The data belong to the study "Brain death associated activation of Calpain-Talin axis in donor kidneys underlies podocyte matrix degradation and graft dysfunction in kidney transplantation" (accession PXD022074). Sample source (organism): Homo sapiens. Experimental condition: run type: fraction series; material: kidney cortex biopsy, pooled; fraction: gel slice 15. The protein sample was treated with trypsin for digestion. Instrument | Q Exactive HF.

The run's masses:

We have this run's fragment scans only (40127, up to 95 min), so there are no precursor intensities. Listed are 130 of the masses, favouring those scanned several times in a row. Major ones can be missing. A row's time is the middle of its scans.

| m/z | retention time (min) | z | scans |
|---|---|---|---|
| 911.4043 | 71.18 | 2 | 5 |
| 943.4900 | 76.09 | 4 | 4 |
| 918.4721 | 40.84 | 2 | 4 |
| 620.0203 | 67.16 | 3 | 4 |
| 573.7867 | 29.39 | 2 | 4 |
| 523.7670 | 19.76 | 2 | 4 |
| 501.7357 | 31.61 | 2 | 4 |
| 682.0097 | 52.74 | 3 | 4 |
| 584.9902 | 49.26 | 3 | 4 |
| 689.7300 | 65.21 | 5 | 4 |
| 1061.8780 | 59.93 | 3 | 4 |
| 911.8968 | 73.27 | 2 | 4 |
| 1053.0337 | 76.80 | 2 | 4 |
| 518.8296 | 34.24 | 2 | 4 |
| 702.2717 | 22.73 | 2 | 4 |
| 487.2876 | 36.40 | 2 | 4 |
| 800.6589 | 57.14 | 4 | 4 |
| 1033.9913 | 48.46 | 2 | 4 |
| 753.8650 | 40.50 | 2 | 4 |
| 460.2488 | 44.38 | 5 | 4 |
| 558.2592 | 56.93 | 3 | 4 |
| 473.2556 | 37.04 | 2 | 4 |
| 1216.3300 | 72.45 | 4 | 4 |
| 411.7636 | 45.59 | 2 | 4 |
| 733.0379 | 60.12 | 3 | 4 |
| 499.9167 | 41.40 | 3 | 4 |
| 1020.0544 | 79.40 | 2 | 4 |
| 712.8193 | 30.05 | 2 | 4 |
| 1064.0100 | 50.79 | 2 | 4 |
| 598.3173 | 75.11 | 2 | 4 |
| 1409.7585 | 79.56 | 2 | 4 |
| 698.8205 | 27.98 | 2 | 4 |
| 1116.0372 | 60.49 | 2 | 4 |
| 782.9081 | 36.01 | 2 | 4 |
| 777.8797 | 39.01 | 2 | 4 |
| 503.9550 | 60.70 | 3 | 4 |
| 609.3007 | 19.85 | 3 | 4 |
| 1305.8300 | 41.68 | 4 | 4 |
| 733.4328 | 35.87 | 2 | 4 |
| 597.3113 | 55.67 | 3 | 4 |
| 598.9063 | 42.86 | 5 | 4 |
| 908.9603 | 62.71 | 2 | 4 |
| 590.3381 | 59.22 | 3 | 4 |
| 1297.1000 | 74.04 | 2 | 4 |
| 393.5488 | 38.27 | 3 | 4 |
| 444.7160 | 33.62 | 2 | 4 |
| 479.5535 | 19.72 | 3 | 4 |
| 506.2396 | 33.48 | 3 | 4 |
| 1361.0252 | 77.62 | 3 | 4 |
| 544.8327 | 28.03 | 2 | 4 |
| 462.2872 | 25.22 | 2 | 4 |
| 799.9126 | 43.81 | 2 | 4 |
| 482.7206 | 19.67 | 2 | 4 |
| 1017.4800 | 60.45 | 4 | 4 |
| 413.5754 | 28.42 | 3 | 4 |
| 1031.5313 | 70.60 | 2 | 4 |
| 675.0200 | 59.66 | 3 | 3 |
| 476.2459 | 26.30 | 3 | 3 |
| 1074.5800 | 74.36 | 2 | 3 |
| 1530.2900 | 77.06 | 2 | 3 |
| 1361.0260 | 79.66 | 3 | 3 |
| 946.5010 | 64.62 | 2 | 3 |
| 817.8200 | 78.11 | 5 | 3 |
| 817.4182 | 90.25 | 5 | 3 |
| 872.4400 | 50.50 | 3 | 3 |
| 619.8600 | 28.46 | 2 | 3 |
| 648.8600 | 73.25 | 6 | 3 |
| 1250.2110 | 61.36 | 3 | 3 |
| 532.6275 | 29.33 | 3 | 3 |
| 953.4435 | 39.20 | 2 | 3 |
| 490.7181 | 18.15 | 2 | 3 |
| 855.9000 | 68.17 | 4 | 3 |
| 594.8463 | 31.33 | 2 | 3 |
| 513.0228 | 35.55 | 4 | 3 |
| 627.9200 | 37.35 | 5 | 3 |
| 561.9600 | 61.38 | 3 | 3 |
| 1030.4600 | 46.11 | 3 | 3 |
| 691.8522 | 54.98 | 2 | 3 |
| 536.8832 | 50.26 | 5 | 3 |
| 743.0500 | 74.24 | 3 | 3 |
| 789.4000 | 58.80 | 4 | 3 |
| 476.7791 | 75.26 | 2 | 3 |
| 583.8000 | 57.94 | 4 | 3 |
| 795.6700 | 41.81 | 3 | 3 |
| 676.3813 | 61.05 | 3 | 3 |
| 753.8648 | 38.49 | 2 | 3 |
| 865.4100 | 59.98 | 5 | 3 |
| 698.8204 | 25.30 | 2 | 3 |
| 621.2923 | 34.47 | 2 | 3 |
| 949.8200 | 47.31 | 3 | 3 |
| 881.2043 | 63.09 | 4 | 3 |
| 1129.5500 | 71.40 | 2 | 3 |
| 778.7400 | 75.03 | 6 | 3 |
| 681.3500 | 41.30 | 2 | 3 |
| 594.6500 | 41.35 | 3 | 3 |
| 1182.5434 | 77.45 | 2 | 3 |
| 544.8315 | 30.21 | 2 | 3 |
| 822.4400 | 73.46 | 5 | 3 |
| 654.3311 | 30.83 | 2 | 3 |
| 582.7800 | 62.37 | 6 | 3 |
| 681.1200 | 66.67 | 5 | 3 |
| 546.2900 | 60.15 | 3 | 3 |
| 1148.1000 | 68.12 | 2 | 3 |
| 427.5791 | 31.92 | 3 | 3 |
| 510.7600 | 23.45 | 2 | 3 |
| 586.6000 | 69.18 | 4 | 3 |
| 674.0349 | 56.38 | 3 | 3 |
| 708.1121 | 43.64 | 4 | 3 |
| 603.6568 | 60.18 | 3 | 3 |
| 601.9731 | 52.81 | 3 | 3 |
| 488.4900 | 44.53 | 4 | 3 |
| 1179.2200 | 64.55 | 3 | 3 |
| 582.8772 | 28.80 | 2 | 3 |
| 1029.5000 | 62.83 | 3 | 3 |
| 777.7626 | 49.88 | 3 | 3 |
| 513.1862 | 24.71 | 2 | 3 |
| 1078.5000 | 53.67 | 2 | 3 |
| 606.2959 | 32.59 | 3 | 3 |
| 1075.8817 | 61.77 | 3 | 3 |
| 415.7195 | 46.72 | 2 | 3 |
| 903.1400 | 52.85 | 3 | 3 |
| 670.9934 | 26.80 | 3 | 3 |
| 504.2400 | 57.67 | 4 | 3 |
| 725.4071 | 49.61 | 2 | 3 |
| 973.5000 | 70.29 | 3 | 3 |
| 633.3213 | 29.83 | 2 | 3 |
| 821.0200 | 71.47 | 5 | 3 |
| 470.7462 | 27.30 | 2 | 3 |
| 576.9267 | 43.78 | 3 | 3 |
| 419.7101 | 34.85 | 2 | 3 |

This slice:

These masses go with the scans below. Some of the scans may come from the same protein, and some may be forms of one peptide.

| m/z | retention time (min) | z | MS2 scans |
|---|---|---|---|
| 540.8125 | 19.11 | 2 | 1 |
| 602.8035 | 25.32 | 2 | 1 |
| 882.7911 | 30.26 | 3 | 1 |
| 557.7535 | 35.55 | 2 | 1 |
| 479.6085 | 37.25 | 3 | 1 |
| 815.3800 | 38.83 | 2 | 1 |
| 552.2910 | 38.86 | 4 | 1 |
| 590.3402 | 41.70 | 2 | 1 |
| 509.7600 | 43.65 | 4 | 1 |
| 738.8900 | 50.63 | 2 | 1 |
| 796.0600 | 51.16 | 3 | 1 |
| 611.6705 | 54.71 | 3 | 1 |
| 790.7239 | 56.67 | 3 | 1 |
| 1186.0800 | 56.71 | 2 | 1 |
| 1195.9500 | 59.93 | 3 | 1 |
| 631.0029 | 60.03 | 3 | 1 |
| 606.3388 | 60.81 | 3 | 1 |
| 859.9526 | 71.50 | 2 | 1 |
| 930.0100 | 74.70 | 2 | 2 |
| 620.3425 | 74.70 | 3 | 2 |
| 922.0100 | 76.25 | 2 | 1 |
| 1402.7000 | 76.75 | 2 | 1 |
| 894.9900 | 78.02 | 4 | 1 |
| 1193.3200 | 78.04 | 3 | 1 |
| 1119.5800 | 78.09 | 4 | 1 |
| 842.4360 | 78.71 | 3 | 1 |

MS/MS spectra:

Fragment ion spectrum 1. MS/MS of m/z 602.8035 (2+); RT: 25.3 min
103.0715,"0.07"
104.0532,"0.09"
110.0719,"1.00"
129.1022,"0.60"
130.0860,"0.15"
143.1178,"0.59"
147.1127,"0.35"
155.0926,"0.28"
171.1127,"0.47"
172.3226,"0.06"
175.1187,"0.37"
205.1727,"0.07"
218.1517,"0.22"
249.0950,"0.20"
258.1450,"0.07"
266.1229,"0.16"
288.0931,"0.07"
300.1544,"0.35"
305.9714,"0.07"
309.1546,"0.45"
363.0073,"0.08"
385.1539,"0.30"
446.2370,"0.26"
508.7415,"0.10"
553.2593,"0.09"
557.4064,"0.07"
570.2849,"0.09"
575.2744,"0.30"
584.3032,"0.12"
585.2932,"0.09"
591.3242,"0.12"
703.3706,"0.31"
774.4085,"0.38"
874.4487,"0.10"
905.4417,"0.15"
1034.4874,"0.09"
Candidate: GIEMAKESPSR, near certain
From: L-2-hydroxyglutarate dehydrogenase, mitochondrial (L2HGDH, Q9H9P8)
Interpreted peaks: y1+ 175.1187; y4+ 446.2370; y5+ 575.2744; y6+ 703.3706; y7+ 774.4085; y8+ 905.4417; y9+ 1034.4874; b2+ 171.1127; b3+ 300.1544; y9-H2O++ 508.7415; a2+ 143.1178; internal-KE 258.1450; M immonium 104.0532

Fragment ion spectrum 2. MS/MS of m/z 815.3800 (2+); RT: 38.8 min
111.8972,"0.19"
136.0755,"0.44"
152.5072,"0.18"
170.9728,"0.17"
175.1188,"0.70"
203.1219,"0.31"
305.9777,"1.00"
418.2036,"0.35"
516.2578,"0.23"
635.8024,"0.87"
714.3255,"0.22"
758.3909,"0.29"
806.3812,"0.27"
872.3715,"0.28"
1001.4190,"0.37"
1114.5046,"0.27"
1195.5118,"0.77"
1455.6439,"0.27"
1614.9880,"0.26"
Candidate: VMERLEYC[+57.0215]NPYR, near certain
From: Ferrochelatase, mitochondrial (FECH, P22830)
Interpreted peaks: y1+ 175.1188; y6+ 872.3715; y7+ 1001.4190; y8+ 1114.5046; y9++ 635.8024; b4+ 516.2578; b6+ 758.3909; b9+ 1195.5118; b11+ 1455.6439; y3-NH3+ 418.2036; a2+ 203.1219; precursor-H2O++ 806.3812; Y immonium 136.0755

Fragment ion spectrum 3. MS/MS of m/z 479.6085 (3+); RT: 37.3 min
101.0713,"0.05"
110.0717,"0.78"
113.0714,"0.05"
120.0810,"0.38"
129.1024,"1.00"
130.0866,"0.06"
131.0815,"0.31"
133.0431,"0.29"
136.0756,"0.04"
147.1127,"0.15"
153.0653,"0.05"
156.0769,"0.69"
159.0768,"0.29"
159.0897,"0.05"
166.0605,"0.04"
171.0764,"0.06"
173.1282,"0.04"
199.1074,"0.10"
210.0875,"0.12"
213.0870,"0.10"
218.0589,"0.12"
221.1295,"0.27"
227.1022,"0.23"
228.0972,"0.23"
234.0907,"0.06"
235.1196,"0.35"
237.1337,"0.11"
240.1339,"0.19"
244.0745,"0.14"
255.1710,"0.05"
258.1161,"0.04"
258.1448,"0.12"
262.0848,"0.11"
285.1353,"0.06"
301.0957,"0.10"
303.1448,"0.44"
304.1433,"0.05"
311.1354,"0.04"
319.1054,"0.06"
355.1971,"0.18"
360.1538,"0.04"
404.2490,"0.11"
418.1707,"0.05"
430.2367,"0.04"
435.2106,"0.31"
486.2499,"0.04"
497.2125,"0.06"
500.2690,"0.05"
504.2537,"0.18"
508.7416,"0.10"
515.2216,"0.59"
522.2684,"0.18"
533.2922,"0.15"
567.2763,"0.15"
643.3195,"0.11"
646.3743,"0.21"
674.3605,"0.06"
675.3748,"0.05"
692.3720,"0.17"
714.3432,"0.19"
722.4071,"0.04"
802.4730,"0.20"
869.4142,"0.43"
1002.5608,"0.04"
Candidate: HPSLSIGVLEKEK, near certain
From: L-2-hydroxyglutarate dehydrogenase, mitochondrial (L2HGDH, Q9H9P8)
Interpreted peaks: y1+ 147.1127; y3+ 404.2490; y4+ 533.2922; y5+ 646.3743; y7+ 802.4730; b2+ 235.1196; b5+ 522.2684; b7+ 692.3720; y1-H2O+ 129.1024; y1-NH3+ 130.0866; y2-H2O+ 258.1448; b3-H2O+ 304.1433; b5-H2O+ 504.2537; b7-H2O+ 674.3605; internal-LEKE 500.2690; H immonium 110.0717
Apparently also in the isolation window: TGC[+57.0215]TFPEKPDFH, charge 3, m/z 479.22; its peaks: y1+ 156.0769; b2+ 159.0768; y2+ 303.1448; b3+ 319.1054; y3+ 418.1707; y4+ 515.2216; y5+ 643.3195; y7+ 869.4142

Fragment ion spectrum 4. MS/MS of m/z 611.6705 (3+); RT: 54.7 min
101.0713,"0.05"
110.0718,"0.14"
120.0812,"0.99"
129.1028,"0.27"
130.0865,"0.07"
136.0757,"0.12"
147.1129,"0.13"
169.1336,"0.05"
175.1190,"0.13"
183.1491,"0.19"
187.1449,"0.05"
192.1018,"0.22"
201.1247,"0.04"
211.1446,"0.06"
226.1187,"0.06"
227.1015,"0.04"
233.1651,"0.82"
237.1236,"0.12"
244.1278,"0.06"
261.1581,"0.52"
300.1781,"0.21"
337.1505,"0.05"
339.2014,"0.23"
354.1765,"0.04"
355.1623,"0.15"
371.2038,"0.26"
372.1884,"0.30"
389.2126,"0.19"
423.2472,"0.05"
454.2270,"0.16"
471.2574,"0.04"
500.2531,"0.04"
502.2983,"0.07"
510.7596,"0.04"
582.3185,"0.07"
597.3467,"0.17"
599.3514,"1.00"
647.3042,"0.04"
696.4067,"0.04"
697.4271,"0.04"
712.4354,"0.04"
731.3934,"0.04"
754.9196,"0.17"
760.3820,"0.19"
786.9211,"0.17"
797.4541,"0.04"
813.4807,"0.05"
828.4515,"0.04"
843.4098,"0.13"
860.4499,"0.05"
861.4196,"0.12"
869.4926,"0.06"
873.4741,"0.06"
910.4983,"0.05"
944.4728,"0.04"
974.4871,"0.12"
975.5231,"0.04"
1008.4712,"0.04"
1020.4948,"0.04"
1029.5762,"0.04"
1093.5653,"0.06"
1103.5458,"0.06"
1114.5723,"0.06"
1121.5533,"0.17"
Candidate: LFLDRDLM[+15.9949]TLPIQNK, near certain
From: Ferrochelatase, mitochondrial (FECH, P22830)
Interpreted peaks: y1+ 147.1129; y3+ 389.2126; y4+ 502.2983; y5+ 599.3514; y5++ 300.1781; y6+ 712.4354; y7+ 813.4807; y14++ 860.4499; b2+ 261.1581; b7+ 873.4741; b8++ 510.7596; b9+ 1121.5533; b13++ 786.9211; y1-H2O+ 129.1028; y1-NH3+ 130.0865; y2-NH3+ 244.1278; y3-H2O+ 371.2038; y3-NH3+ 372.1884; y5-NH3+ 582.3185; y14-CH4SO++ 828.4515; b4-H2O+ 471.2574; b9-H2O+ 1103.5458; a2+ 233.1651; a9+ 1093.5653; internal-LP-CO 183.1491; internal-LP 211.1446; internal-PIQ 339.2014; Q immonium 101.0713; F immonium 120.0812

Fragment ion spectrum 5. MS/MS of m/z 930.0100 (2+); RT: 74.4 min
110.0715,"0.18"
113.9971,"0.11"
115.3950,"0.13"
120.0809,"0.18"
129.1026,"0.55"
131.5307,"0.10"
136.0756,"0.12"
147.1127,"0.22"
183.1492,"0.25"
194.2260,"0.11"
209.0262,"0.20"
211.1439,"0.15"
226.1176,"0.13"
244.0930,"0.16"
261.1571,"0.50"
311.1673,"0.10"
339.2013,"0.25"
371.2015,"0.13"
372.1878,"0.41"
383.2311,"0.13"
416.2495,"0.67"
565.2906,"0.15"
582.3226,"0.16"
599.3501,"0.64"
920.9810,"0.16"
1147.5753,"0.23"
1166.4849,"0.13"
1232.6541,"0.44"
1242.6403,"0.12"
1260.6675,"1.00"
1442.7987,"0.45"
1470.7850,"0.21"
Candidate: [+42.0106]-LFLDRDLMTLPIQNK, toss-up
From: Ferrochelatase, mitochondrial (FECH, P22830), if the peptide is right
Interpreted peaks: y1+ 147.1127; y2+ 261.1571; y5+ 599.3501; b3+ 416.2495; b9+ 1147.5753; b10+ 1260.6675; b12+ 1470.7850; y1-H2O+ 129.1026; y3-H2O+ 371.2015; y3-NH3+ 372.1878; y5-NH3+ 582.3226; b9-H2O++ 565.2906; b10-H2O+ 1242.6403; a12+ 1442.7987; internal-LP-CO 183.1492; internal-LP 211.1439; internal-PIQ 339.2013; F immonium 120.0809

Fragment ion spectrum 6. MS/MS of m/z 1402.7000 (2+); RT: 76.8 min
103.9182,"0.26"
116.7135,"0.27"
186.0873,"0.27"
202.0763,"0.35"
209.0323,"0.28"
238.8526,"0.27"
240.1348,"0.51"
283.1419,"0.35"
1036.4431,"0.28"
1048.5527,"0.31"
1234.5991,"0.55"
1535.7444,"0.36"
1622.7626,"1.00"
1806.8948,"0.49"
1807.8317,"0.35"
Candidate: NAPSPAATSSIAISGMIADEVQQRFEL at M+1, very likely
From: L-2-hydroxyglutarate dehydrogenase, mitochondrial (L2HGDH, Q9H9P8)
Interpreted peaks: y8+ 1048.5527; y10+ 1234.5991; y13+ 1535.7444; y14+ 1622.7626; y16+ 1806.8948; b2+ 186.0873; b3+ 283.1419; internal-PAA 240.1348

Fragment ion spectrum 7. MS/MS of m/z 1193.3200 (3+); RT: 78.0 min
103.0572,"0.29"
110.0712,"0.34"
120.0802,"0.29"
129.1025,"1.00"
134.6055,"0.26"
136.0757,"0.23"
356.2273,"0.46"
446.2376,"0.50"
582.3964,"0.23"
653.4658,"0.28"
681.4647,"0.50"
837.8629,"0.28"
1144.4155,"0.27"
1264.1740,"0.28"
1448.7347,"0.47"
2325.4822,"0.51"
Candidate: KNILLVPIAFTSDHIETLYELDIEYSQVLAK at M+2, long shot or KNILLVPIAFTSDHIETLYELDIEYSQ[+0.9840]VLAK at M+1, long shot
The 1 Da shift has two readings: isotope or deamidation.
From: Ferrochelatase, mitochondrial (FECH, P22830), if the peptide is right
Interpreted peaks (top candidate): b3+ 356.2273; b5+ 582.3964; b6+ 681.4647; y1-H2O+ 129.1025; H immonium 110.0712; F immonium 120.0802; Y immonium 136.0757

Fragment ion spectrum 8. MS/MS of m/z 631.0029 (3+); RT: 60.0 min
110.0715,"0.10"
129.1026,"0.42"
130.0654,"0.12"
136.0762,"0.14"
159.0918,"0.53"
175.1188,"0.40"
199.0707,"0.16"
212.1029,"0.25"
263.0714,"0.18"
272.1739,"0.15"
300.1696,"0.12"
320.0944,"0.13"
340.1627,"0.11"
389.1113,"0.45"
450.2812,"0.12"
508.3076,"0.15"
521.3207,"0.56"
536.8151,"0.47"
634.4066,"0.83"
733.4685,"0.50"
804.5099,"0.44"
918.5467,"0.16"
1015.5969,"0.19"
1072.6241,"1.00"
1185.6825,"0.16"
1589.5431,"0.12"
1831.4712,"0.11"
Candidate: M[+15.9949]DGSIWLGPNAVLAFKR, near certain
From: L-2-hydroxyglutarate dehydrogenase, mitochondrial (L2HGDH, Q9H9P8)
Interpreted peaks: y1+ 175.1188; y3+ 450.2812; y4+ 521.3207; y5+ 634.4066; y6+ 733.4685; y7+ 804.5099; y8+ 918.5467; y9+ 1015.5969; y9++ 508.3076; y10+ 1072.6241; y10++ 536.8151; b2+ 263.0714; b3+ 320.0944; b2-CH4SO+ 199.0707; b4-H2O+ 389.1113; internal-PN 212.1029; internal-IW-CO 272.1739; internal-IW 300.1696; internal-GPNA 340.1627; W immonium 159.0918

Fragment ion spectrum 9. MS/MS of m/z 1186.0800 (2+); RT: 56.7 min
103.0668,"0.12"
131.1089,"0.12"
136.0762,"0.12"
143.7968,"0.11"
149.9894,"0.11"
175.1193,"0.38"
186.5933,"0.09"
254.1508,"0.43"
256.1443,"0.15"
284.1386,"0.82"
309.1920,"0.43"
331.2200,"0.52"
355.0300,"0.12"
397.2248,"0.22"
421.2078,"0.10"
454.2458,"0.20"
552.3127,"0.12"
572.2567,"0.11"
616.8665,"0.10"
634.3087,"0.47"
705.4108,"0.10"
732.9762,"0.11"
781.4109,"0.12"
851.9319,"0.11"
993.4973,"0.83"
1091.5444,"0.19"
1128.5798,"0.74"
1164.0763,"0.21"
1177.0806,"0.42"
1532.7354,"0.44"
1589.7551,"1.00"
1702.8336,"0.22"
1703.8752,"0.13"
Candidate: VGPMPWLGPQTDESIKGLC[+57.0215]ER at M+1, very likely
From: Ferrochelatase, mitochondrial (FECH, P22830)
Interpreted peaks: y1+ 175.1193; y5+ 634.3087; y9+ 1091.5444; y13+ 1532.7354; y14+ 1589.7551; y15+ 1702.8336; y15++ 851.9319; y17++ 993.4973; b3+ 254.1508; b7+ 781.4109; precursor-NH3++ 1177.0806; internal-PW-CO 256.1443; internal-PW 284.1386; internal-PWL 397.2248; internal-PWLG 454.2458

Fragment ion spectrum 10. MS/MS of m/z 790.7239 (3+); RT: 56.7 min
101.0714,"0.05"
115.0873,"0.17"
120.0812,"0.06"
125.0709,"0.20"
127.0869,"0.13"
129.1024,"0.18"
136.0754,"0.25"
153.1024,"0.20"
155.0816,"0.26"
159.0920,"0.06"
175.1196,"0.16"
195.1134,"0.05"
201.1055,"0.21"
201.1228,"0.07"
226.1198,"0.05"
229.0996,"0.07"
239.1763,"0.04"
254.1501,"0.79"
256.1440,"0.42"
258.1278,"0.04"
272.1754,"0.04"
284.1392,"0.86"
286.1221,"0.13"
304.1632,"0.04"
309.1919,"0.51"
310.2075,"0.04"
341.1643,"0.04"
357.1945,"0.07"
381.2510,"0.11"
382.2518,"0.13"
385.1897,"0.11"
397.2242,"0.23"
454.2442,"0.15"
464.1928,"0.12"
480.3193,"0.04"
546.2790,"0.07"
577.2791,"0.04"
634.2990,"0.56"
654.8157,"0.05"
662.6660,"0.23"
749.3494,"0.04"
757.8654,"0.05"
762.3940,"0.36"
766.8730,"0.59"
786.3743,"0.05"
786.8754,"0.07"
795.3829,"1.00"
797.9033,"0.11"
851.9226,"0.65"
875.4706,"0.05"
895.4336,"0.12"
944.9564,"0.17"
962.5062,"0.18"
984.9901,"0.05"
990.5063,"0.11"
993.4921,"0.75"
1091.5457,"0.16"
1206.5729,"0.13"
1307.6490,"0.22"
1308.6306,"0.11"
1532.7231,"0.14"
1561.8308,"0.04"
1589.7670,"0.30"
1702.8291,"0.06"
Candidate: VGPMPWLGPQTDESIKGLC[+57.0215]ER, near certain
From: Ferrochelatase, mitochondrial (FECH, P22830)
Interpreted peaks: y1+ 175.1196; y2+ 304.1632; y3+ 464.1928; y4+ 577.2791; y5+ 634.2990; y6+ 762.3940; y7+ 875.4706; y8+ 962.5062; y9+ 1091.5457; y9++ 546.2790; y10+ 1206.5729; y11+ 1307.6490; y13+ 1532.7231; y13++ 766.8730; y14+ 1589.7670; y14++ 795.3829; y15+ 1702.8291; y15++ 851.9226; y16++ 944.9564; y17++ 993.4921; b3+ 254.1501; b4+ 385.1897; y13-H2O++ 757.8654; y14-H2O++ 786.3743; y14-NH3++ 786.8754; y17-NH3++ 984.9901; a2+ 129.1024; a4+ 357.1945; internal-GP-CO 127.0869; internal-GP 155.0816; internal-PM-CO 201.1055; internal-SI 201.1228; internal-PQ 226.1198; internal-PM 229.0996; internal-PW-CO 256.1440; internal-PW 284.1392; internal-GPM 286.1221; internal-PWL 397.2242; internal-PWLG 454.2442; Q immonium 101.0714; W immonium 159.0920

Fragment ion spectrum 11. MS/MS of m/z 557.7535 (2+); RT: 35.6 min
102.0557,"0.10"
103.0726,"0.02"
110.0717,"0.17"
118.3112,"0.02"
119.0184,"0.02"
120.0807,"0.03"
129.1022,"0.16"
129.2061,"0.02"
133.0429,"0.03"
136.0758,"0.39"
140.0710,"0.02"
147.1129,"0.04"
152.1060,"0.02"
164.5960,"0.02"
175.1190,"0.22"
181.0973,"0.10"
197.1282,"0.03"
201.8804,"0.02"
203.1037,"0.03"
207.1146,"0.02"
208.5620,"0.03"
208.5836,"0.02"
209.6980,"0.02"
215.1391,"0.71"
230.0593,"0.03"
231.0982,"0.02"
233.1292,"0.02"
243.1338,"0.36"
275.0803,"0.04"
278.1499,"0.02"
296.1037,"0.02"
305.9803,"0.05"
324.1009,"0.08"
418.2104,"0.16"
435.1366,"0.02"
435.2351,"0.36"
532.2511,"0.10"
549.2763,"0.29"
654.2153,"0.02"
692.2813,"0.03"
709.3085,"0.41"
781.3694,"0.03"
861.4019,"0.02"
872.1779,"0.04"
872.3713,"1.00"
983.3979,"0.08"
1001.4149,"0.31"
Compared with scan 2, the neutral mass is about 515.25 Da lighter. Shared peaks include scan 2's y1+, y6+ and y7+. Shifted by that mass: that scan's b6+ to 243.1338 (b2+ here).
Candidate: LEYC[+57.0215]NPYR, near certain
From: Ferrochelatase, mitochondrial (FECH, P22830)
Interpreted peaks: y1+ 175.1190; y3+ 435.2351; y4+ 549.2763; y5+ 709.3085; y6+ 872.3713; y7+ 1001.4149; b2+ 243.1338; y3-NH3+ 418.2104; y4-NH3+ 532.2511; y5-NH3+ 692.2813; y7-H2O+ 983.3979; a2+ 215.1391; internal-C[+57.0215]N 275.0803; internal-YC[+57.0215]-CO 296.1037; internal-YC[+57.0215] 324.1009; E immonium 102.0557; C(cam) immonium 133.0429; Y immonium 136.0758

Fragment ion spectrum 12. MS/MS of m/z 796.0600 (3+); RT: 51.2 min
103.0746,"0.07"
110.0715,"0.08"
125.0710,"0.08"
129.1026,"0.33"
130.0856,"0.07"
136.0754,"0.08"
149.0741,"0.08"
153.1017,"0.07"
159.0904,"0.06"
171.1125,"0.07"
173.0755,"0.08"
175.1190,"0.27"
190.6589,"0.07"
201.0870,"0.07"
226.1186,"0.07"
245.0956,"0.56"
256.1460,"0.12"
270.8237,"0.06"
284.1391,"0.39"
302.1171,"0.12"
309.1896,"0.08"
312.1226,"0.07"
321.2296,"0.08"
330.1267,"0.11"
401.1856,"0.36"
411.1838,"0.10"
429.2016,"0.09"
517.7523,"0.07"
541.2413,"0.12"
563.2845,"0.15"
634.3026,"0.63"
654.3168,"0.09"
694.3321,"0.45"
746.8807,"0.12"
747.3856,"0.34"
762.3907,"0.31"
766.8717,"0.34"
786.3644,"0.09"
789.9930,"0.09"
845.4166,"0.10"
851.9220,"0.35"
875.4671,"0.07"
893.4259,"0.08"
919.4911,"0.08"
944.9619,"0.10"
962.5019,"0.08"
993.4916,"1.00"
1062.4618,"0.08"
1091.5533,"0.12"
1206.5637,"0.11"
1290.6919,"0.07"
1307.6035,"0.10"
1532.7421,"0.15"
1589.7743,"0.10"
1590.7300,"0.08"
Compared with scan 10, this peptide measures about 16.01 Da heavier. The peaks in common include that scan's y9+, y10+, y13+, y13++, y14+, y15++, y16++ and y17++.
Candidate: VGPM[+15.9949]PWLGPQTDESIKGLC[+57.0215]ER, near certain
From: Ferrochelatase, mitochondrial (FECH, P22830)
Interpreted peaks: y1+ 175.1190; y5+ 634.3026; y6+ 762.3907; y7+ 875.4671; y8+ 962.5019; y9+ 1091.5533; y10+ 1206.5637; y11+ 1307.6035; y11++ 654.3168; y13+ 1532.7421; y13++ 766.8717; y14+ 1589.7743; y15++ 851.9220; y16++ 944.9619; y17++ 993.4916; b4+ 401.1856; y14-H2O++ 786.3644; a2+ 129.1026; internal-LG 171.1125; internal-PQ 226.1186; internal-PM[+15.9949] 245.0956; internal-PW-CO 256.1460; internal-PW 284.1391; internal-GPM[+15.9949] 302.1171; W immonium 159.0904

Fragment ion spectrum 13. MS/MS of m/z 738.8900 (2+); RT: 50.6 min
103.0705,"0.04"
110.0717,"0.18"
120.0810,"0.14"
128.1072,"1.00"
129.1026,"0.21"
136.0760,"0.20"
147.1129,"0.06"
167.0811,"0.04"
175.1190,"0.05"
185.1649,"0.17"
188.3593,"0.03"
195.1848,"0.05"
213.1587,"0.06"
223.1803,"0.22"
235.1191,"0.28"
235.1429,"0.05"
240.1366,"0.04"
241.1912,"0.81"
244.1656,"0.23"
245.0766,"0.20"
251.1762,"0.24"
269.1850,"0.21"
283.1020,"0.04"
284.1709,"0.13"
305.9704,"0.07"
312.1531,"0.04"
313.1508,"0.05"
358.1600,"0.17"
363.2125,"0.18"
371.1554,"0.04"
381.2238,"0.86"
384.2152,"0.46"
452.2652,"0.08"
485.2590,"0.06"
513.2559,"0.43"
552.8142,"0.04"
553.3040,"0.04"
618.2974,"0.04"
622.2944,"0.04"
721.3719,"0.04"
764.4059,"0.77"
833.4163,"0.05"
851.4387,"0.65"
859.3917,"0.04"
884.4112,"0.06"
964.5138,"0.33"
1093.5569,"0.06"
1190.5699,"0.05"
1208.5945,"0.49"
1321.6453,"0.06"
Candidate: [+42.0106]-LLDELSPNTAPHK, very likely
From: Ferrochelatase, mitochondrial (FECH, P22830)
Interpreted peaks: y1+ 147.1129; y2+ 284.1709; y3+ 381.2238; y4+ 452.2652; y5+ 553.3040; y7+ 764.4059; y8+ 851.4387; y9+ 964.5138; y10+ 1093.5569; y11+ 1208.5945; b2+ 269.1850; b3+ 384.2152; b4+ 513.2559; y1-H2O+ 129.1026; y3-H2O+ 363.2125; y8-H2O+ 833.4163; y11-H2O+ 1190.5699; b2-H2O+ 251.1762; a1+ 128.1072; a2+ 241.1912; a4+ 485.2590; internal-PH 235.1191; internal-DE 245.0766; internal-PNT 313.1508; internal-LDE 358.1600; internal-PNTAPH 618.2974; H immonium 110.0717

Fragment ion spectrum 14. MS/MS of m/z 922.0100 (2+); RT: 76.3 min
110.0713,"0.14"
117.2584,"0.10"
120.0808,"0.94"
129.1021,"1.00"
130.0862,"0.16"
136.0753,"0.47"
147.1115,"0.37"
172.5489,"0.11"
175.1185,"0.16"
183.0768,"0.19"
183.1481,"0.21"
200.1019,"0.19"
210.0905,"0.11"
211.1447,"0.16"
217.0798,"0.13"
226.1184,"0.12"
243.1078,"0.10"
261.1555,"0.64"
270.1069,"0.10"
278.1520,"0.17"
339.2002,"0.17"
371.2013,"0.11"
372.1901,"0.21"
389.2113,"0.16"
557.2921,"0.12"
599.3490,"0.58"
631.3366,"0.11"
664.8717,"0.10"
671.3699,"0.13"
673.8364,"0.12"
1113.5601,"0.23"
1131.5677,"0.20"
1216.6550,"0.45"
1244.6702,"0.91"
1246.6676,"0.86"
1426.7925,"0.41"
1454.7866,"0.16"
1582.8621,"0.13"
Relative to scan 4, the neutral mass is about 10.02 Da heavier. Recurring here: scan 4's y1+, y3+ and y5+. Shifted by that mass: that scan's b9+ to 1131.5677.
Candidate: [+26.0157]-LFLDRDLMTLPIQNK, very likely
From: Ferrochelatase, mitochondrial (FECH, P22830)
Interpreted peaks: y1+ 147.1115; y2+ 261.1555; y3+ 389.2113; y5+ 599.3490; y11++ 664.8717; b9+ 1131.5677; b10+ 1244.6702; b11++ 671.3699; b12+ 1454.7866; b13+ 1582.8621; y1-H2O+ 129.1021; y1-NH3+ 130.0862; y3-H2O+ 371.2013; y3-NH3+ 372.1901; b9-H2O+ 1113.5601; b9-H2O++ 557.2921; internal-LP-CO 183.1481; internal-LP 211.1447; internal-QN 243.1078; internal-PIQ 339.2002; F immonium 120.0808

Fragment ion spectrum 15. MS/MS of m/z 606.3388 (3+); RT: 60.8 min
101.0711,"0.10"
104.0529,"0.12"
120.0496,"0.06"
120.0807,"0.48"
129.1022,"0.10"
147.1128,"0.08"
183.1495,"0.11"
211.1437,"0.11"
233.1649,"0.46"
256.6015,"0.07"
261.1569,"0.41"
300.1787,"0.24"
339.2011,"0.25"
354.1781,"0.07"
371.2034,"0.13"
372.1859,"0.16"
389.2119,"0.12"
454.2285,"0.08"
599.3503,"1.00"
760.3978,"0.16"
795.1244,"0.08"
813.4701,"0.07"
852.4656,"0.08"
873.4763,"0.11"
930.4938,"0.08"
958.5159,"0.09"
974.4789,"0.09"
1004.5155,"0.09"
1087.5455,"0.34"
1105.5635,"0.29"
Relative to scan 4, this peptide measures about 16.00 Da lighter. The peaks in common include that scan's b2+, b7+, y1+, y3+, y5+, y5++ and y7+. Shifted by that mass, divided by the ion's charge: that scan's b9+ to 1105.5635, y14++ to 852.4656.
Candidate: LFLDRDLMTLPIQNK, near certain
From: Ferrochelatase, mitochondrial (FECH, P22830)
Interpreted peaks: y1+ 147.1128; y3+ 389.2119; y5+ 599.3503; y5++ 300.1787; y7+ 813.4701; y14++ 852.4656; b2+ 261.1569; b6+ 760.3978; b7+ 873.4763; b8+ 1004.5155; b9+ 1105.5635; y1-H2O+ 129.1022; y3-H2O+ 371.2034; y3-NH3+ 372.1859; b9-H2O+ 1087.5455; a2+ 233.1649; internal-LP-CO 183.1495; internal-LP 211.1437; internal-PIQ 339.2011; Q immonium 101.0711; M immonium 104.0529; F immonium 120.0807

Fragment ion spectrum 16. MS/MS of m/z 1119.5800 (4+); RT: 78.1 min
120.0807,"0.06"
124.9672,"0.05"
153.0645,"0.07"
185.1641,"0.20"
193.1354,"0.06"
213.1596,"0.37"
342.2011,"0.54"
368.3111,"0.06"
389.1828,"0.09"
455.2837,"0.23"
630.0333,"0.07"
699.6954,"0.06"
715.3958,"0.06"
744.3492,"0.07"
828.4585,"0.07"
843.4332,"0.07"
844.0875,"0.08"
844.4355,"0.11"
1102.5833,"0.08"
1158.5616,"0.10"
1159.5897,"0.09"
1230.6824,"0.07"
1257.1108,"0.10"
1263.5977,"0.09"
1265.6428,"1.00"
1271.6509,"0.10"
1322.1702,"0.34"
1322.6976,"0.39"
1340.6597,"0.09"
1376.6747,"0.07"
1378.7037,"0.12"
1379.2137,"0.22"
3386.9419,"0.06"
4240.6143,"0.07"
Candidate: VLELPYQGEELSM[+15.9949]VILLPDDIEDESTGLKKIEEQLTLEK at M+2, very likely or VLELPYQ[+0.9840]GEELSM[+15.9949]VILLPDDIEDESTGLKKIEEQLTLEK at M+1, long shot
The 1 Da shift has two readings: isotope or deamidation.
From: Leukocyte elastase inhibitor (SERPINB1, P30740)
Interpreted peaks (top candidate): y9+ 1102.5833; y10+ 1230.6824; y20++ 1159.5897; y22++ 1265.6428; y22+++ 844.0875; y23++ 1322.1702; y24++ 1378.7037; b2+ 213.1596; b3+ 342.2011; b4+ 455.2837; b6+ 715.3958; b10+ 1158.5616; b11+ 1271.6509; y7-NH3+ 843.4332; y22-NH3++ 1257.1108; b12-H2O+ 1340.6597; a2+ 185.1641; y7-NH3+ M+1 844.4355; y24++ M+1 1379.2137

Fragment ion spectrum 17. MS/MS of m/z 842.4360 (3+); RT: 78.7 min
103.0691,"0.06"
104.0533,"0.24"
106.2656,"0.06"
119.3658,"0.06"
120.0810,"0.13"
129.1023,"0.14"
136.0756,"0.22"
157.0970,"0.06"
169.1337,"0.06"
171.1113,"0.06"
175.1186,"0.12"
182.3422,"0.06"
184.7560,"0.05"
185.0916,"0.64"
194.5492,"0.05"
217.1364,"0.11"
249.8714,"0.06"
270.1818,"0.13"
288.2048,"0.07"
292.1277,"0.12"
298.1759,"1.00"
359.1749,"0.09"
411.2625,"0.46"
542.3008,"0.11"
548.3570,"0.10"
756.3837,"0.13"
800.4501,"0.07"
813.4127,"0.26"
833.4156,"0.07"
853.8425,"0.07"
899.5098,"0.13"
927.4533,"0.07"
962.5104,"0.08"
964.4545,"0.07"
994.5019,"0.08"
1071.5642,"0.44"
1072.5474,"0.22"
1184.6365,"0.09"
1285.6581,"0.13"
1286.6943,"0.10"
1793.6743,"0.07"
Candidate: [+26.0157]-TGILMLNMGGPETLGDVHDFLLR, very likely
From: Ferrochelatase, mitochondrial (FECH, P22830)
Interpreted peaks: y1+ 175.1186; y2+ 288.2048; y4+ 548.3570; y6+ 800.4501; y7+ 899.5098; y9+ 1071.5642; y10+ 1184.6365; y13++ 756.3837; y15++ 813.4127; b2+ 185.0916; b3+ 298.1759; b4+ 411.2625; b5+ 542.3008; y17-NH3++ 927.4533; a2+ 157.0970; a3+ 270.1818; internal-GI 171.1113; internal-MLN 359.1749; M immonium 104.0533; F immonium 120.0810

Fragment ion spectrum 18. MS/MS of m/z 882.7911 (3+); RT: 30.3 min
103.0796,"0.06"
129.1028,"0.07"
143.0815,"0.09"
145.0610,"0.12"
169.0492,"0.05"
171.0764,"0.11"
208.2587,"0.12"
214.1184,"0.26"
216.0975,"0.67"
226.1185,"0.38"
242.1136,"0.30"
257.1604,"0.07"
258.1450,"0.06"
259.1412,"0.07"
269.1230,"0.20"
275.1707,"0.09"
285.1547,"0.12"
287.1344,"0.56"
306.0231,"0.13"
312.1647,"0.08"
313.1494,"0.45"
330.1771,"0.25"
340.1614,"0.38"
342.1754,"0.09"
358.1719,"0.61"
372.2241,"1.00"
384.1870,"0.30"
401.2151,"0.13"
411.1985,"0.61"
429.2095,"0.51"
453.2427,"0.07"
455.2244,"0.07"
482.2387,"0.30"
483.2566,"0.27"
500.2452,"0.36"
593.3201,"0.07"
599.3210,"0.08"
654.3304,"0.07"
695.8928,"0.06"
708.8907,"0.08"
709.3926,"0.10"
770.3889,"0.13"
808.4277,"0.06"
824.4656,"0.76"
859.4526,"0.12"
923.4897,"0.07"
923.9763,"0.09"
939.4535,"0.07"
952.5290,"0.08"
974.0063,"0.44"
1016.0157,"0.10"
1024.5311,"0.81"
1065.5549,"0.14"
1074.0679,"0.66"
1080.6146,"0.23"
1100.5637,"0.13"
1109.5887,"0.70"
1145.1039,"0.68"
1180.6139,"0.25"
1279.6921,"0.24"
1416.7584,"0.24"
Candidate: SGAAAAAVTTETAQHAQGAKPQVQPQK, near certain
From: Ferrochelatase, mitochondrial (FECH, P22830)
Interpreted peaks: y2+ 275.1707; y3+ 372.2241; y7+ 824.4656; y10+ 1080.6146; y12+ 1279.6921; y13+ 1416.7584; y13++ 708.8907; y15++ 808.4277; y17++ 923.4897; y18++ 974.0063; y20++ 1074.0679; y21++ 1109.5887; y22++ 1145.1039; y23++ 1180.6139; b2+ 145.0610; b3+ 216.0975; b4+ 287.1344; b5+ 358.1719; b6+ 429.2095; b7+ 500.2452; b8+ 599.3210; y1-H2O+ 129.1028; y2-H2O+ 257.1604; y2-NH3+ 258.1450; y4-NH3+ 483.2566; y20-NH3++ 1065.5549; y21-H2O++ 1100.5637; b4-H2O+ 269.1230; b5-H2O+ 340.1614; b6-H2O+ 411.1985; b7-H2O+ 482.2387; b22-NH3++ 1016.0157; a4+ 259.1412; a5+ 330.1771; a6+ 401.2151; internal-AA 143.0815; internal-AAA 214.1184; internal-PQ 226.1185; internal-AAAA 285.1547; internal-PQVQ 453.2427; y13++ M+1 709.3926

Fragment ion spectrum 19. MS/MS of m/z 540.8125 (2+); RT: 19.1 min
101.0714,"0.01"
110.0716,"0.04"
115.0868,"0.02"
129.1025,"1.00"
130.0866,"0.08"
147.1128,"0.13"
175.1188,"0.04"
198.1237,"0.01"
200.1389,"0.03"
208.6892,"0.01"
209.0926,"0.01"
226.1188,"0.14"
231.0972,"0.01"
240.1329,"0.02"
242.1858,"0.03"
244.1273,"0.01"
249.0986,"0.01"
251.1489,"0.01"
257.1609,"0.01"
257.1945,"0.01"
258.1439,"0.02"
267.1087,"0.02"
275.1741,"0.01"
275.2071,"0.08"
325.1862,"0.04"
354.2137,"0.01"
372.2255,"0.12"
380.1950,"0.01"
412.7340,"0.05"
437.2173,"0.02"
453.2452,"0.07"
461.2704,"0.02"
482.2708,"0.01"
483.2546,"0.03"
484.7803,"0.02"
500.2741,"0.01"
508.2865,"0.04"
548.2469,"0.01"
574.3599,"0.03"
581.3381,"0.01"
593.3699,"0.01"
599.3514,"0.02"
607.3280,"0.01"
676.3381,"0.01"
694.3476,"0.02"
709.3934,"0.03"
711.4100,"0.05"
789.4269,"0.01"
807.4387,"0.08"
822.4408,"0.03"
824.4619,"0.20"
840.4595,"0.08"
Compared with scan 18, the neutral mass is about 1565.74 Da lighter. The peaks in common include that scan's y2+, y3+ and y7+.
Candidate: GAKPQVQPQK, near certain
From: Ferrochelatase, mitochondrial (FECH, P22830)
Interpreted peaks: y1+ 147.1128; y2+ 275.1741; y3+ 372.2255; y5+ 599.3514; y7+ 824.4619; y7++ 412.7340; b3+ 257.1609; b4+ 354.2137; b5+ 482.2708; b6+ 581.3381; b7+ 709.3934; y1-H2O+ 129.1025; y1-NH3+ 130.0866; y2-NH3+ 258.1439; y4-NH3+ 483.2546; y7-NH3+ 807.4387; b3-NH3+ 240.1329; b8-NH3+ 789.4269; a2+ 101.0714; internal-PQV 325.1862; internal-PQVQ 453.2452

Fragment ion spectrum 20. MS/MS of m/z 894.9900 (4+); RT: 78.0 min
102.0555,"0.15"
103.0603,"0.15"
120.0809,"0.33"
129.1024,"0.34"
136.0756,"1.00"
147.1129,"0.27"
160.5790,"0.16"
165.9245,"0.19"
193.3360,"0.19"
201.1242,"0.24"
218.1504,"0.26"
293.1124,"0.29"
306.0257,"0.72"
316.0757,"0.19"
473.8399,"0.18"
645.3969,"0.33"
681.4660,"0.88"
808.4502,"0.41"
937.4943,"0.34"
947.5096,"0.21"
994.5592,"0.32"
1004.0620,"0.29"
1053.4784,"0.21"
Candidate: KNILLVPIAFTSDHIETLYELDIEYSQVLAK at M+1, toss-up
From: Ferrochelatase, mitochondrial (FECH, P22830), if the peptide is right
Interpreted peaks: y1+ 147.1129; y2+ 218.1504; y6+ 645.3969; y7+ 808.4502; y8+ 937.4943; b6+ 681.4660; y1-H2O+ 129.1024; y2-NH3+ 201.1242; b18-H2O++ 994.5592; internal-YE 293.1124; E immonium 102.0555; F immonium 120.0809; Y immonium 136.0756

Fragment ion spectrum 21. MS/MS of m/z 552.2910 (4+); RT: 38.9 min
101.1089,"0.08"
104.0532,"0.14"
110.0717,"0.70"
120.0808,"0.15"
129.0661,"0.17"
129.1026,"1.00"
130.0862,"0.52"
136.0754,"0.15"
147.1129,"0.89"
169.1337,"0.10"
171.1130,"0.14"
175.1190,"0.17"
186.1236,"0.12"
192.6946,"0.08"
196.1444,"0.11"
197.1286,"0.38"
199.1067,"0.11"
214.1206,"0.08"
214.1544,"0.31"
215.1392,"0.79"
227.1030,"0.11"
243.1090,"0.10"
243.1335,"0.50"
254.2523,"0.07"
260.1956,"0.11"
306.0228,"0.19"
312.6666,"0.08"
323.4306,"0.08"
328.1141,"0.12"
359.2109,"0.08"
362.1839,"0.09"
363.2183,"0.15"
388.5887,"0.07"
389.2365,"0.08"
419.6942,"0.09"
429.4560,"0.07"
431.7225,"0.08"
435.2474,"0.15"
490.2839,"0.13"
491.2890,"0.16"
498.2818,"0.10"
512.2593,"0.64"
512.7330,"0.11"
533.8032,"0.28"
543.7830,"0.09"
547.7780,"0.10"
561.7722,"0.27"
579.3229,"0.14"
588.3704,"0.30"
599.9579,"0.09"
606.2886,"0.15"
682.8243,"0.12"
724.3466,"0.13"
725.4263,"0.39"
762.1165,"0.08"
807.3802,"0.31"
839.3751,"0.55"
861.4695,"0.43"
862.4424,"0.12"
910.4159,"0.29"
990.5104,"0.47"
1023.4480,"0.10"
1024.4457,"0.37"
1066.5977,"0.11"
Candidate: QIMRPDDANVAGNVHGGTILK, very likely
From: a variant or close relative of Cytosolic acyl coenzyme A thioester hydrolase (ACOT7, O00154)
Interpreted peaks: y1+ 147.1129; y2+ 260.1956; y6+ 588.3704; y7+ 725.4263; y7++ 363.2183; y10++ 498.2818; y11+ 1066.5977; y11++ 533.8032; b11++ 606.2886; y1-H2O+ 129.1026; y1-NH3+ 130.0862; b4-NH3+ 512.2593; b6-NH3+ 724.3466; b6-H2O++ 362.1839; b7-NH3+ 839.3751; b7-H2O++ 419.6942; b8-NH3+ 910.4159; b9-NH3+ 1024.4457; b9-NH3++ 512.7330; b10-H2O++ 561.7722; b13-H2O++ 682.8243; a2+ 214.1544; precursor-H2O++++ 547.7780; internal-AG 129.0661; internal-VA 171.1130; internal-TI-H2O 197.1286; internal-TI 215.1392; internal-AGN 243.1090; internal-PDD 328.1141; M immonium 104.0532; H immonium 110.0717

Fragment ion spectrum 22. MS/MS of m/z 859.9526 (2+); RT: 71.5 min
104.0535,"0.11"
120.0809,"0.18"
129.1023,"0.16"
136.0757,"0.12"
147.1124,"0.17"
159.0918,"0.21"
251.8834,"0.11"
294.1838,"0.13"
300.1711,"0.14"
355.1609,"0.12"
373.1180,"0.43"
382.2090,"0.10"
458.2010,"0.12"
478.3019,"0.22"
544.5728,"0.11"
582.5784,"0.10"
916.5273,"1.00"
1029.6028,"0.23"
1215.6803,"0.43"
Candidate: MDGSIWLGPNAVLAFK, very likely
From: L-2-hydroxyglutarate dehydrogenase, mitochondrial (L2HGDH, Q9H9P8)
Interpreted peaks: y1+ 147.1124; y2+ 294.1838; y4+ 478.3019; y9+ 916.5273; y10+ 1029.6028; y11+ 1215.6803; y1-H2O+ 129.1023; b4-H2O+ 373.1180; internal-IW 300.1711; internal-LGPN 382.2090; M immonium 104.0535; F immonium 120.0809; W immonium 159.0918

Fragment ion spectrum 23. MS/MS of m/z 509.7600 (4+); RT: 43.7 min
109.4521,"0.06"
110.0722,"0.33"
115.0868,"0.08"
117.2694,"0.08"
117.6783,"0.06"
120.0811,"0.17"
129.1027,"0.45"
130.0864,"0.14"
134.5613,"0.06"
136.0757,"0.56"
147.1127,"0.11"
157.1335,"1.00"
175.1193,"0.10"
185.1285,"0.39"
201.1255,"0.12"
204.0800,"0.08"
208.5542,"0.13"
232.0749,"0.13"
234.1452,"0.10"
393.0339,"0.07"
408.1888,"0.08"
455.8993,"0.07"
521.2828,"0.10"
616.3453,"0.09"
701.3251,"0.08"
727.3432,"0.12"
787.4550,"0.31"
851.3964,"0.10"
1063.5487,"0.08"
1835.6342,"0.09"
Candidate: ALADLVHSHIQSNELC[+71.0371]SK, toss-up
From: Ferrochelatase, mitochondrial (FECH, P22830), if the peptide is right
Interpreted peaks: y1+ 147.1127; y2+ 234.1452; y3+ 408.1888; y4+ 521.2828; y7+ 851.3964; y12++ 727.3432; b2+ 185.1285; y1-H2O+ 129.1027; y1-NH3+ 130.0864; a2+ 157.1335; H immonium 110.0722

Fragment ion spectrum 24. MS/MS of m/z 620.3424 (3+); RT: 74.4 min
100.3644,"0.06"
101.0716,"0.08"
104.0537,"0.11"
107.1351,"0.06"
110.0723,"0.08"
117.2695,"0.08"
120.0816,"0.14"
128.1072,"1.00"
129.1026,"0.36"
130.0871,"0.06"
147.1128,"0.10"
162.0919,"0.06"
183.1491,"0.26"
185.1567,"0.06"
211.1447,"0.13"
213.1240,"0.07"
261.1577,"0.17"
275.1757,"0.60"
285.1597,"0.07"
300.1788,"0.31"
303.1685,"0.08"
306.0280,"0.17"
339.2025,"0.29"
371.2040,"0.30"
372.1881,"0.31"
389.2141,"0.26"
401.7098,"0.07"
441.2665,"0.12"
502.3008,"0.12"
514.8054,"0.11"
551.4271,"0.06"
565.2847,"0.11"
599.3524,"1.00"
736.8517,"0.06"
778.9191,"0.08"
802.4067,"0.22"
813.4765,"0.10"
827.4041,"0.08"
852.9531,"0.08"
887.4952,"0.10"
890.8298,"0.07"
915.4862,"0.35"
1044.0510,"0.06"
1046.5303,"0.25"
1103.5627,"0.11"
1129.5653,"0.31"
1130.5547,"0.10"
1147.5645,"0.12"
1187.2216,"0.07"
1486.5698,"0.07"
Relative to scan 15, the neutral mass is about 42.01 Da heavier. Shared peaks include that scan's y1+, y3+, y5+, y5++ and y7+. Moved by the same mass: scan 15's b2+ to 303.1685, b6+ to 802.4067, b7+ to 915.4862, b8+ to 1046.5303, b9+ to 1147.5645.
Candidate: [+42.0106]-LFLDRDLMTLPIQNK, likely
From: Ferrochelatase, mitochondrial (FECH, P22830), if the peptide is right
Interpreted peaks: y1+ 147.1128; y2+ 261.1577; y3+ 389.2141; y4+ 502.3008; y5+ 599.3524; y5++ 300.1788; y7+ 813.4765; y13++ 778.9191; b2+ 303.1685; b6+ 802.4067; b6++ 401.7098; b7+ 915.4862; b8+ 1046.5303; b9+ 1147.5645; y1-H2O+ 129.1026; y1-NH3+ 130.0871; y3-H2O+ 371.2040; y3-NH3+ 372.1881; b2-H2O+ 285.1597; b9-H2O+ 1129.5653; b9-NH3+ 1130.5547; b9-H2O++ 565.2847; a1+ 128.1072; a2+ 275.1757; a7+ 887.4952; internal-LP-CO 183.1491; internal-LP 211.1447; internal-PIQ 339.2025; Q immonium 101.0716; M immonium 104.0537; F immonium 120.0816

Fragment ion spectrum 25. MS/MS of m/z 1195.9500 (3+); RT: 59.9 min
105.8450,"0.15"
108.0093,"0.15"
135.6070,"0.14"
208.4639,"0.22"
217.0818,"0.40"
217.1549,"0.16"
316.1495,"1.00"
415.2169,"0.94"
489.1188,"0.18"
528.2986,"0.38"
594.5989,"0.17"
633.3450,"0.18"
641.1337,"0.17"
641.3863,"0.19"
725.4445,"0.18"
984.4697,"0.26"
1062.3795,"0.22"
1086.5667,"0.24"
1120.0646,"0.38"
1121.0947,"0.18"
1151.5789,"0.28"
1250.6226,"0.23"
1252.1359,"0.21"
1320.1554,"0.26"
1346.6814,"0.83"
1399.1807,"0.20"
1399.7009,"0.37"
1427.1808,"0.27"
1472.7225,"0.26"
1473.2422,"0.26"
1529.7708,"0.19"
Candidate: SEVVILFSAHSLPMSVVNRGDPYPQEVSATVQK at M+1, likely
From: Ferrochelatase, mitochondrial (FECH, P22830), if the peptide is right
Interpreted peaks: y6+ 633.3450; y10+ 1086.5667; y12+ 1346.6814; y21++ 1151.5789; y24++ 1320.1554; y26++ 1399.1807; y27++ 1472.7225; b2+ 217.0818; b3+ 316.1495; b4+ 415.2169; b5+ 528.2986; b6+ 641.3863; b21++ 1120.0646; b26++ 1427.1808

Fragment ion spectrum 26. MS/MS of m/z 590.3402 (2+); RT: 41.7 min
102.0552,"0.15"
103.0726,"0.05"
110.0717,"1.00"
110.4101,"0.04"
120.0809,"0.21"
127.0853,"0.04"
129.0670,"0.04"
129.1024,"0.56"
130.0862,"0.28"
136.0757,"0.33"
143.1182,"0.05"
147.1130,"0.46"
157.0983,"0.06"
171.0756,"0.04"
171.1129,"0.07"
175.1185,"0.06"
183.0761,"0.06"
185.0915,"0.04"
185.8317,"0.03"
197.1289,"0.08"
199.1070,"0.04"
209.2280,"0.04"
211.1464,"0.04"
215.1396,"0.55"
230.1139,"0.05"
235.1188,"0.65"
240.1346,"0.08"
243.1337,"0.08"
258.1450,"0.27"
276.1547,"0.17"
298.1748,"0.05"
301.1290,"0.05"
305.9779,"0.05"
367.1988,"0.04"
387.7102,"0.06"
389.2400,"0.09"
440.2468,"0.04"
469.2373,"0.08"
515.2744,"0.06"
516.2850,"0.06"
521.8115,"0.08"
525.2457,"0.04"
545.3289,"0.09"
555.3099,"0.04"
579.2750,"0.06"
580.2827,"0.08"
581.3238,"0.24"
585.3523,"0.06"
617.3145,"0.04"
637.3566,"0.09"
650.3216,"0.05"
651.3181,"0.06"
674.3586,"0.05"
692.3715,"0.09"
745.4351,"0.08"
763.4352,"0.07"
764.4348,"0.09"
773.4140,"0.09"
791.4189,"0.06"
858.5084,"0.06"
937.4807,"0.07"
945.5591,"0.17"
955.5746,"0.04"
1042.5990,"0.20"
Compared with scan 3, this peptide measures about 257.14 Da lighter. Recurring here: that scan's b2+, b7+ and y1+. Shifted by that mass: scan 3's y4+ to 276.1547 (y2+ here), y5+ to 389.2400 (y3+ here), y7+ to 545.3289 (y5+ here).
Candidate: HPSLSIGVLEK, near certain
From: L-2-hydroxyglutarate dehydrogenase, mitochondrial (L2HGDH, Q9H9P8)
Interpreted peaks: y1+ 147.1130; y2+ 276.1547; y3+ 389.2400; y5+ 545.3289; y7+ 745.4351; y9+ 945.5591; y10++ 521.8115; b2+ 235.1188; b7+ 692.3715; y1-H2O+ 129.1024; y1-NH3+ 130.0862; y2-H2O+ 258.1450; b7-H2O+ 674.3586; internal-IG-CO 143.1182; internal-GV 157.0983; internal-IG 171.1129; internal-PS 185.0915; internal-LE-CO 215.1396; internal-LE 243.1337; internal-PSL 298.1748; internal-PSLSIG 555.3099; E immonium 102.0552; H immonium 110.0717

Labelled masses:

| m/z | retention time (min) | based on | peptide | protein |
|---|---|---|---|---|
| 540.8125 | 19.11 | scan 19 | GAKPQVQPQK | FECH |
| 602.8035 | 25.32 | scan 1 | GIEMAKESPSR | L2HGDH |
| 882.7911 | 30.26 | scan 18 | SGAAAAAVTTETAQHAQGAKPQVQPQK | FECH |
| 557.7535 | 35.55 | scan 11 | LEYC[+57.0215]NPYR | FECH |
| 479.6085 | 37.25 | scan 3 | HPSLSIGVLEKEK | L2HGDH |
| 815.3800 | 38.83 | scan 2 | VMERLEYC[+57.0215]NPYR | FECH |
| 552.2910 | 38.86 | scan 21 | QIMRPDDANVAGNVHGGTILK | a variant or close relative of ACOT7 |
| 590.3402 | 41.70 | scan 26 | HPSLSIGVLEK | L2HGDH |
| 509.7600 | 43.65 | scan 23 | ALADLVHSHIQSNELC[+71.0371]SK (only a guess) | FECH, if the peptide is right |
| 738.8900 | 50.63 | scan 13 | [+42.0106]-LLDELSPNTAPHK | FECH |
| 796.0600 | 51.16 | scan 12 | VGPM[+15.9949]PWLGPQTDESIKGLC[+57.0215]ER | FECH |
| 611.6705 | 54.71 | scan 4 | LFLDRDLM[+15.9949]TLPIQNK | FECH |
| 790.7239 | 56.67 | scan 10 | VGPMPWLGPQTDESIKGLC[+57.0215]ER | FECH |
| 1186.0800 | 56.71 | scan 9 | VGPMPWLGPQTDESIKGLC[+57.0215]ER at M+1 | FECH |
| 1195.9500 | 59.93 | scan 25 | SEVVILFSAHSLPMSVVNRGDPYPQEVSATVQK at M+1 (uncertain) | FECH, if the peptide is right |
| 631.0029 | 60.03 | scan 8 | M[+15.9949]DGSIWLGPNAVLAFKR | L2HGDH |
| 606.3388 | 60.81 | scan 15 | LFLDRDLMTLPIQNK | FECH |
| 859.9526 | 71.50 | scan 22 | MDGSIWLGPNAVLAFK | L2HGDH |
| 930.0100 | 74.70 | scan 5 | [+42.0106]-LFLDRDLMTLPIQNK (only a guess) | FECH, if the peptide is right |
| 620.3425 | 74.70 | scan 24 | [+42.0106]-LFLDRDLMTLPIQNK (uncertain) | FECH, if the peptide is right |
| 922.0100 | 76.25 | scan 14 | [+26.0157]-LFLDRDLMTLPIQNK | FECH |
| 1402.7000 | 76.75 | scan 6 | NAPSPAATSSIAISGMIADEVQQRFEL at M+1 | L2HGDH |
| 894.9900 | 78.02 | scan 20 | KNILLVPIAFTSDHIETLYELDIEYSQVLAK at M+1 (uncertain) | FECH, if the peptide is right |
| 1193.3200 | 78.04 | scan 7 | KNILLVPIAFTSDHIETLYELDIEYSQVLAK at M+2 (only a guess) | FECH, if the peptide is right |
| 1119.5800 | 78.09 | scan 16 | VLELPYQGEELSM[+15.9949]VILLPDDIEDESTGLKKIEEQLTLEK at M+2 | SERPINB1 |
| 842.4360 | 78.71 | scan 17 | [+26.0157]-TGILMLNMGGPETLGDVHDFLLR | FECH |

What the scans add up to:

- Scans 1, 3, 6, 8, 22 and 26: 6 peptides of L-2-hydroxyglutarate dehydrogenase, mitochondrial (L2HGDH, Q9H9P8). These scans cover residues 71-83, 221-231, 319-335 and 437-463 of its 463 residues.
- Scans 2, 4, 9, 10, 11, 12, 13, 14, 15, 17, 18 and 19: 8 peptides of Ferrochelatase, mitochondrial (FECH, P22830). These scans cover residues 38-64, 69-106, 146-158, 287-298 and 305-325 of its 423 residues. Scans 5, 7, 20, 23, 24 and 25 may belong here too.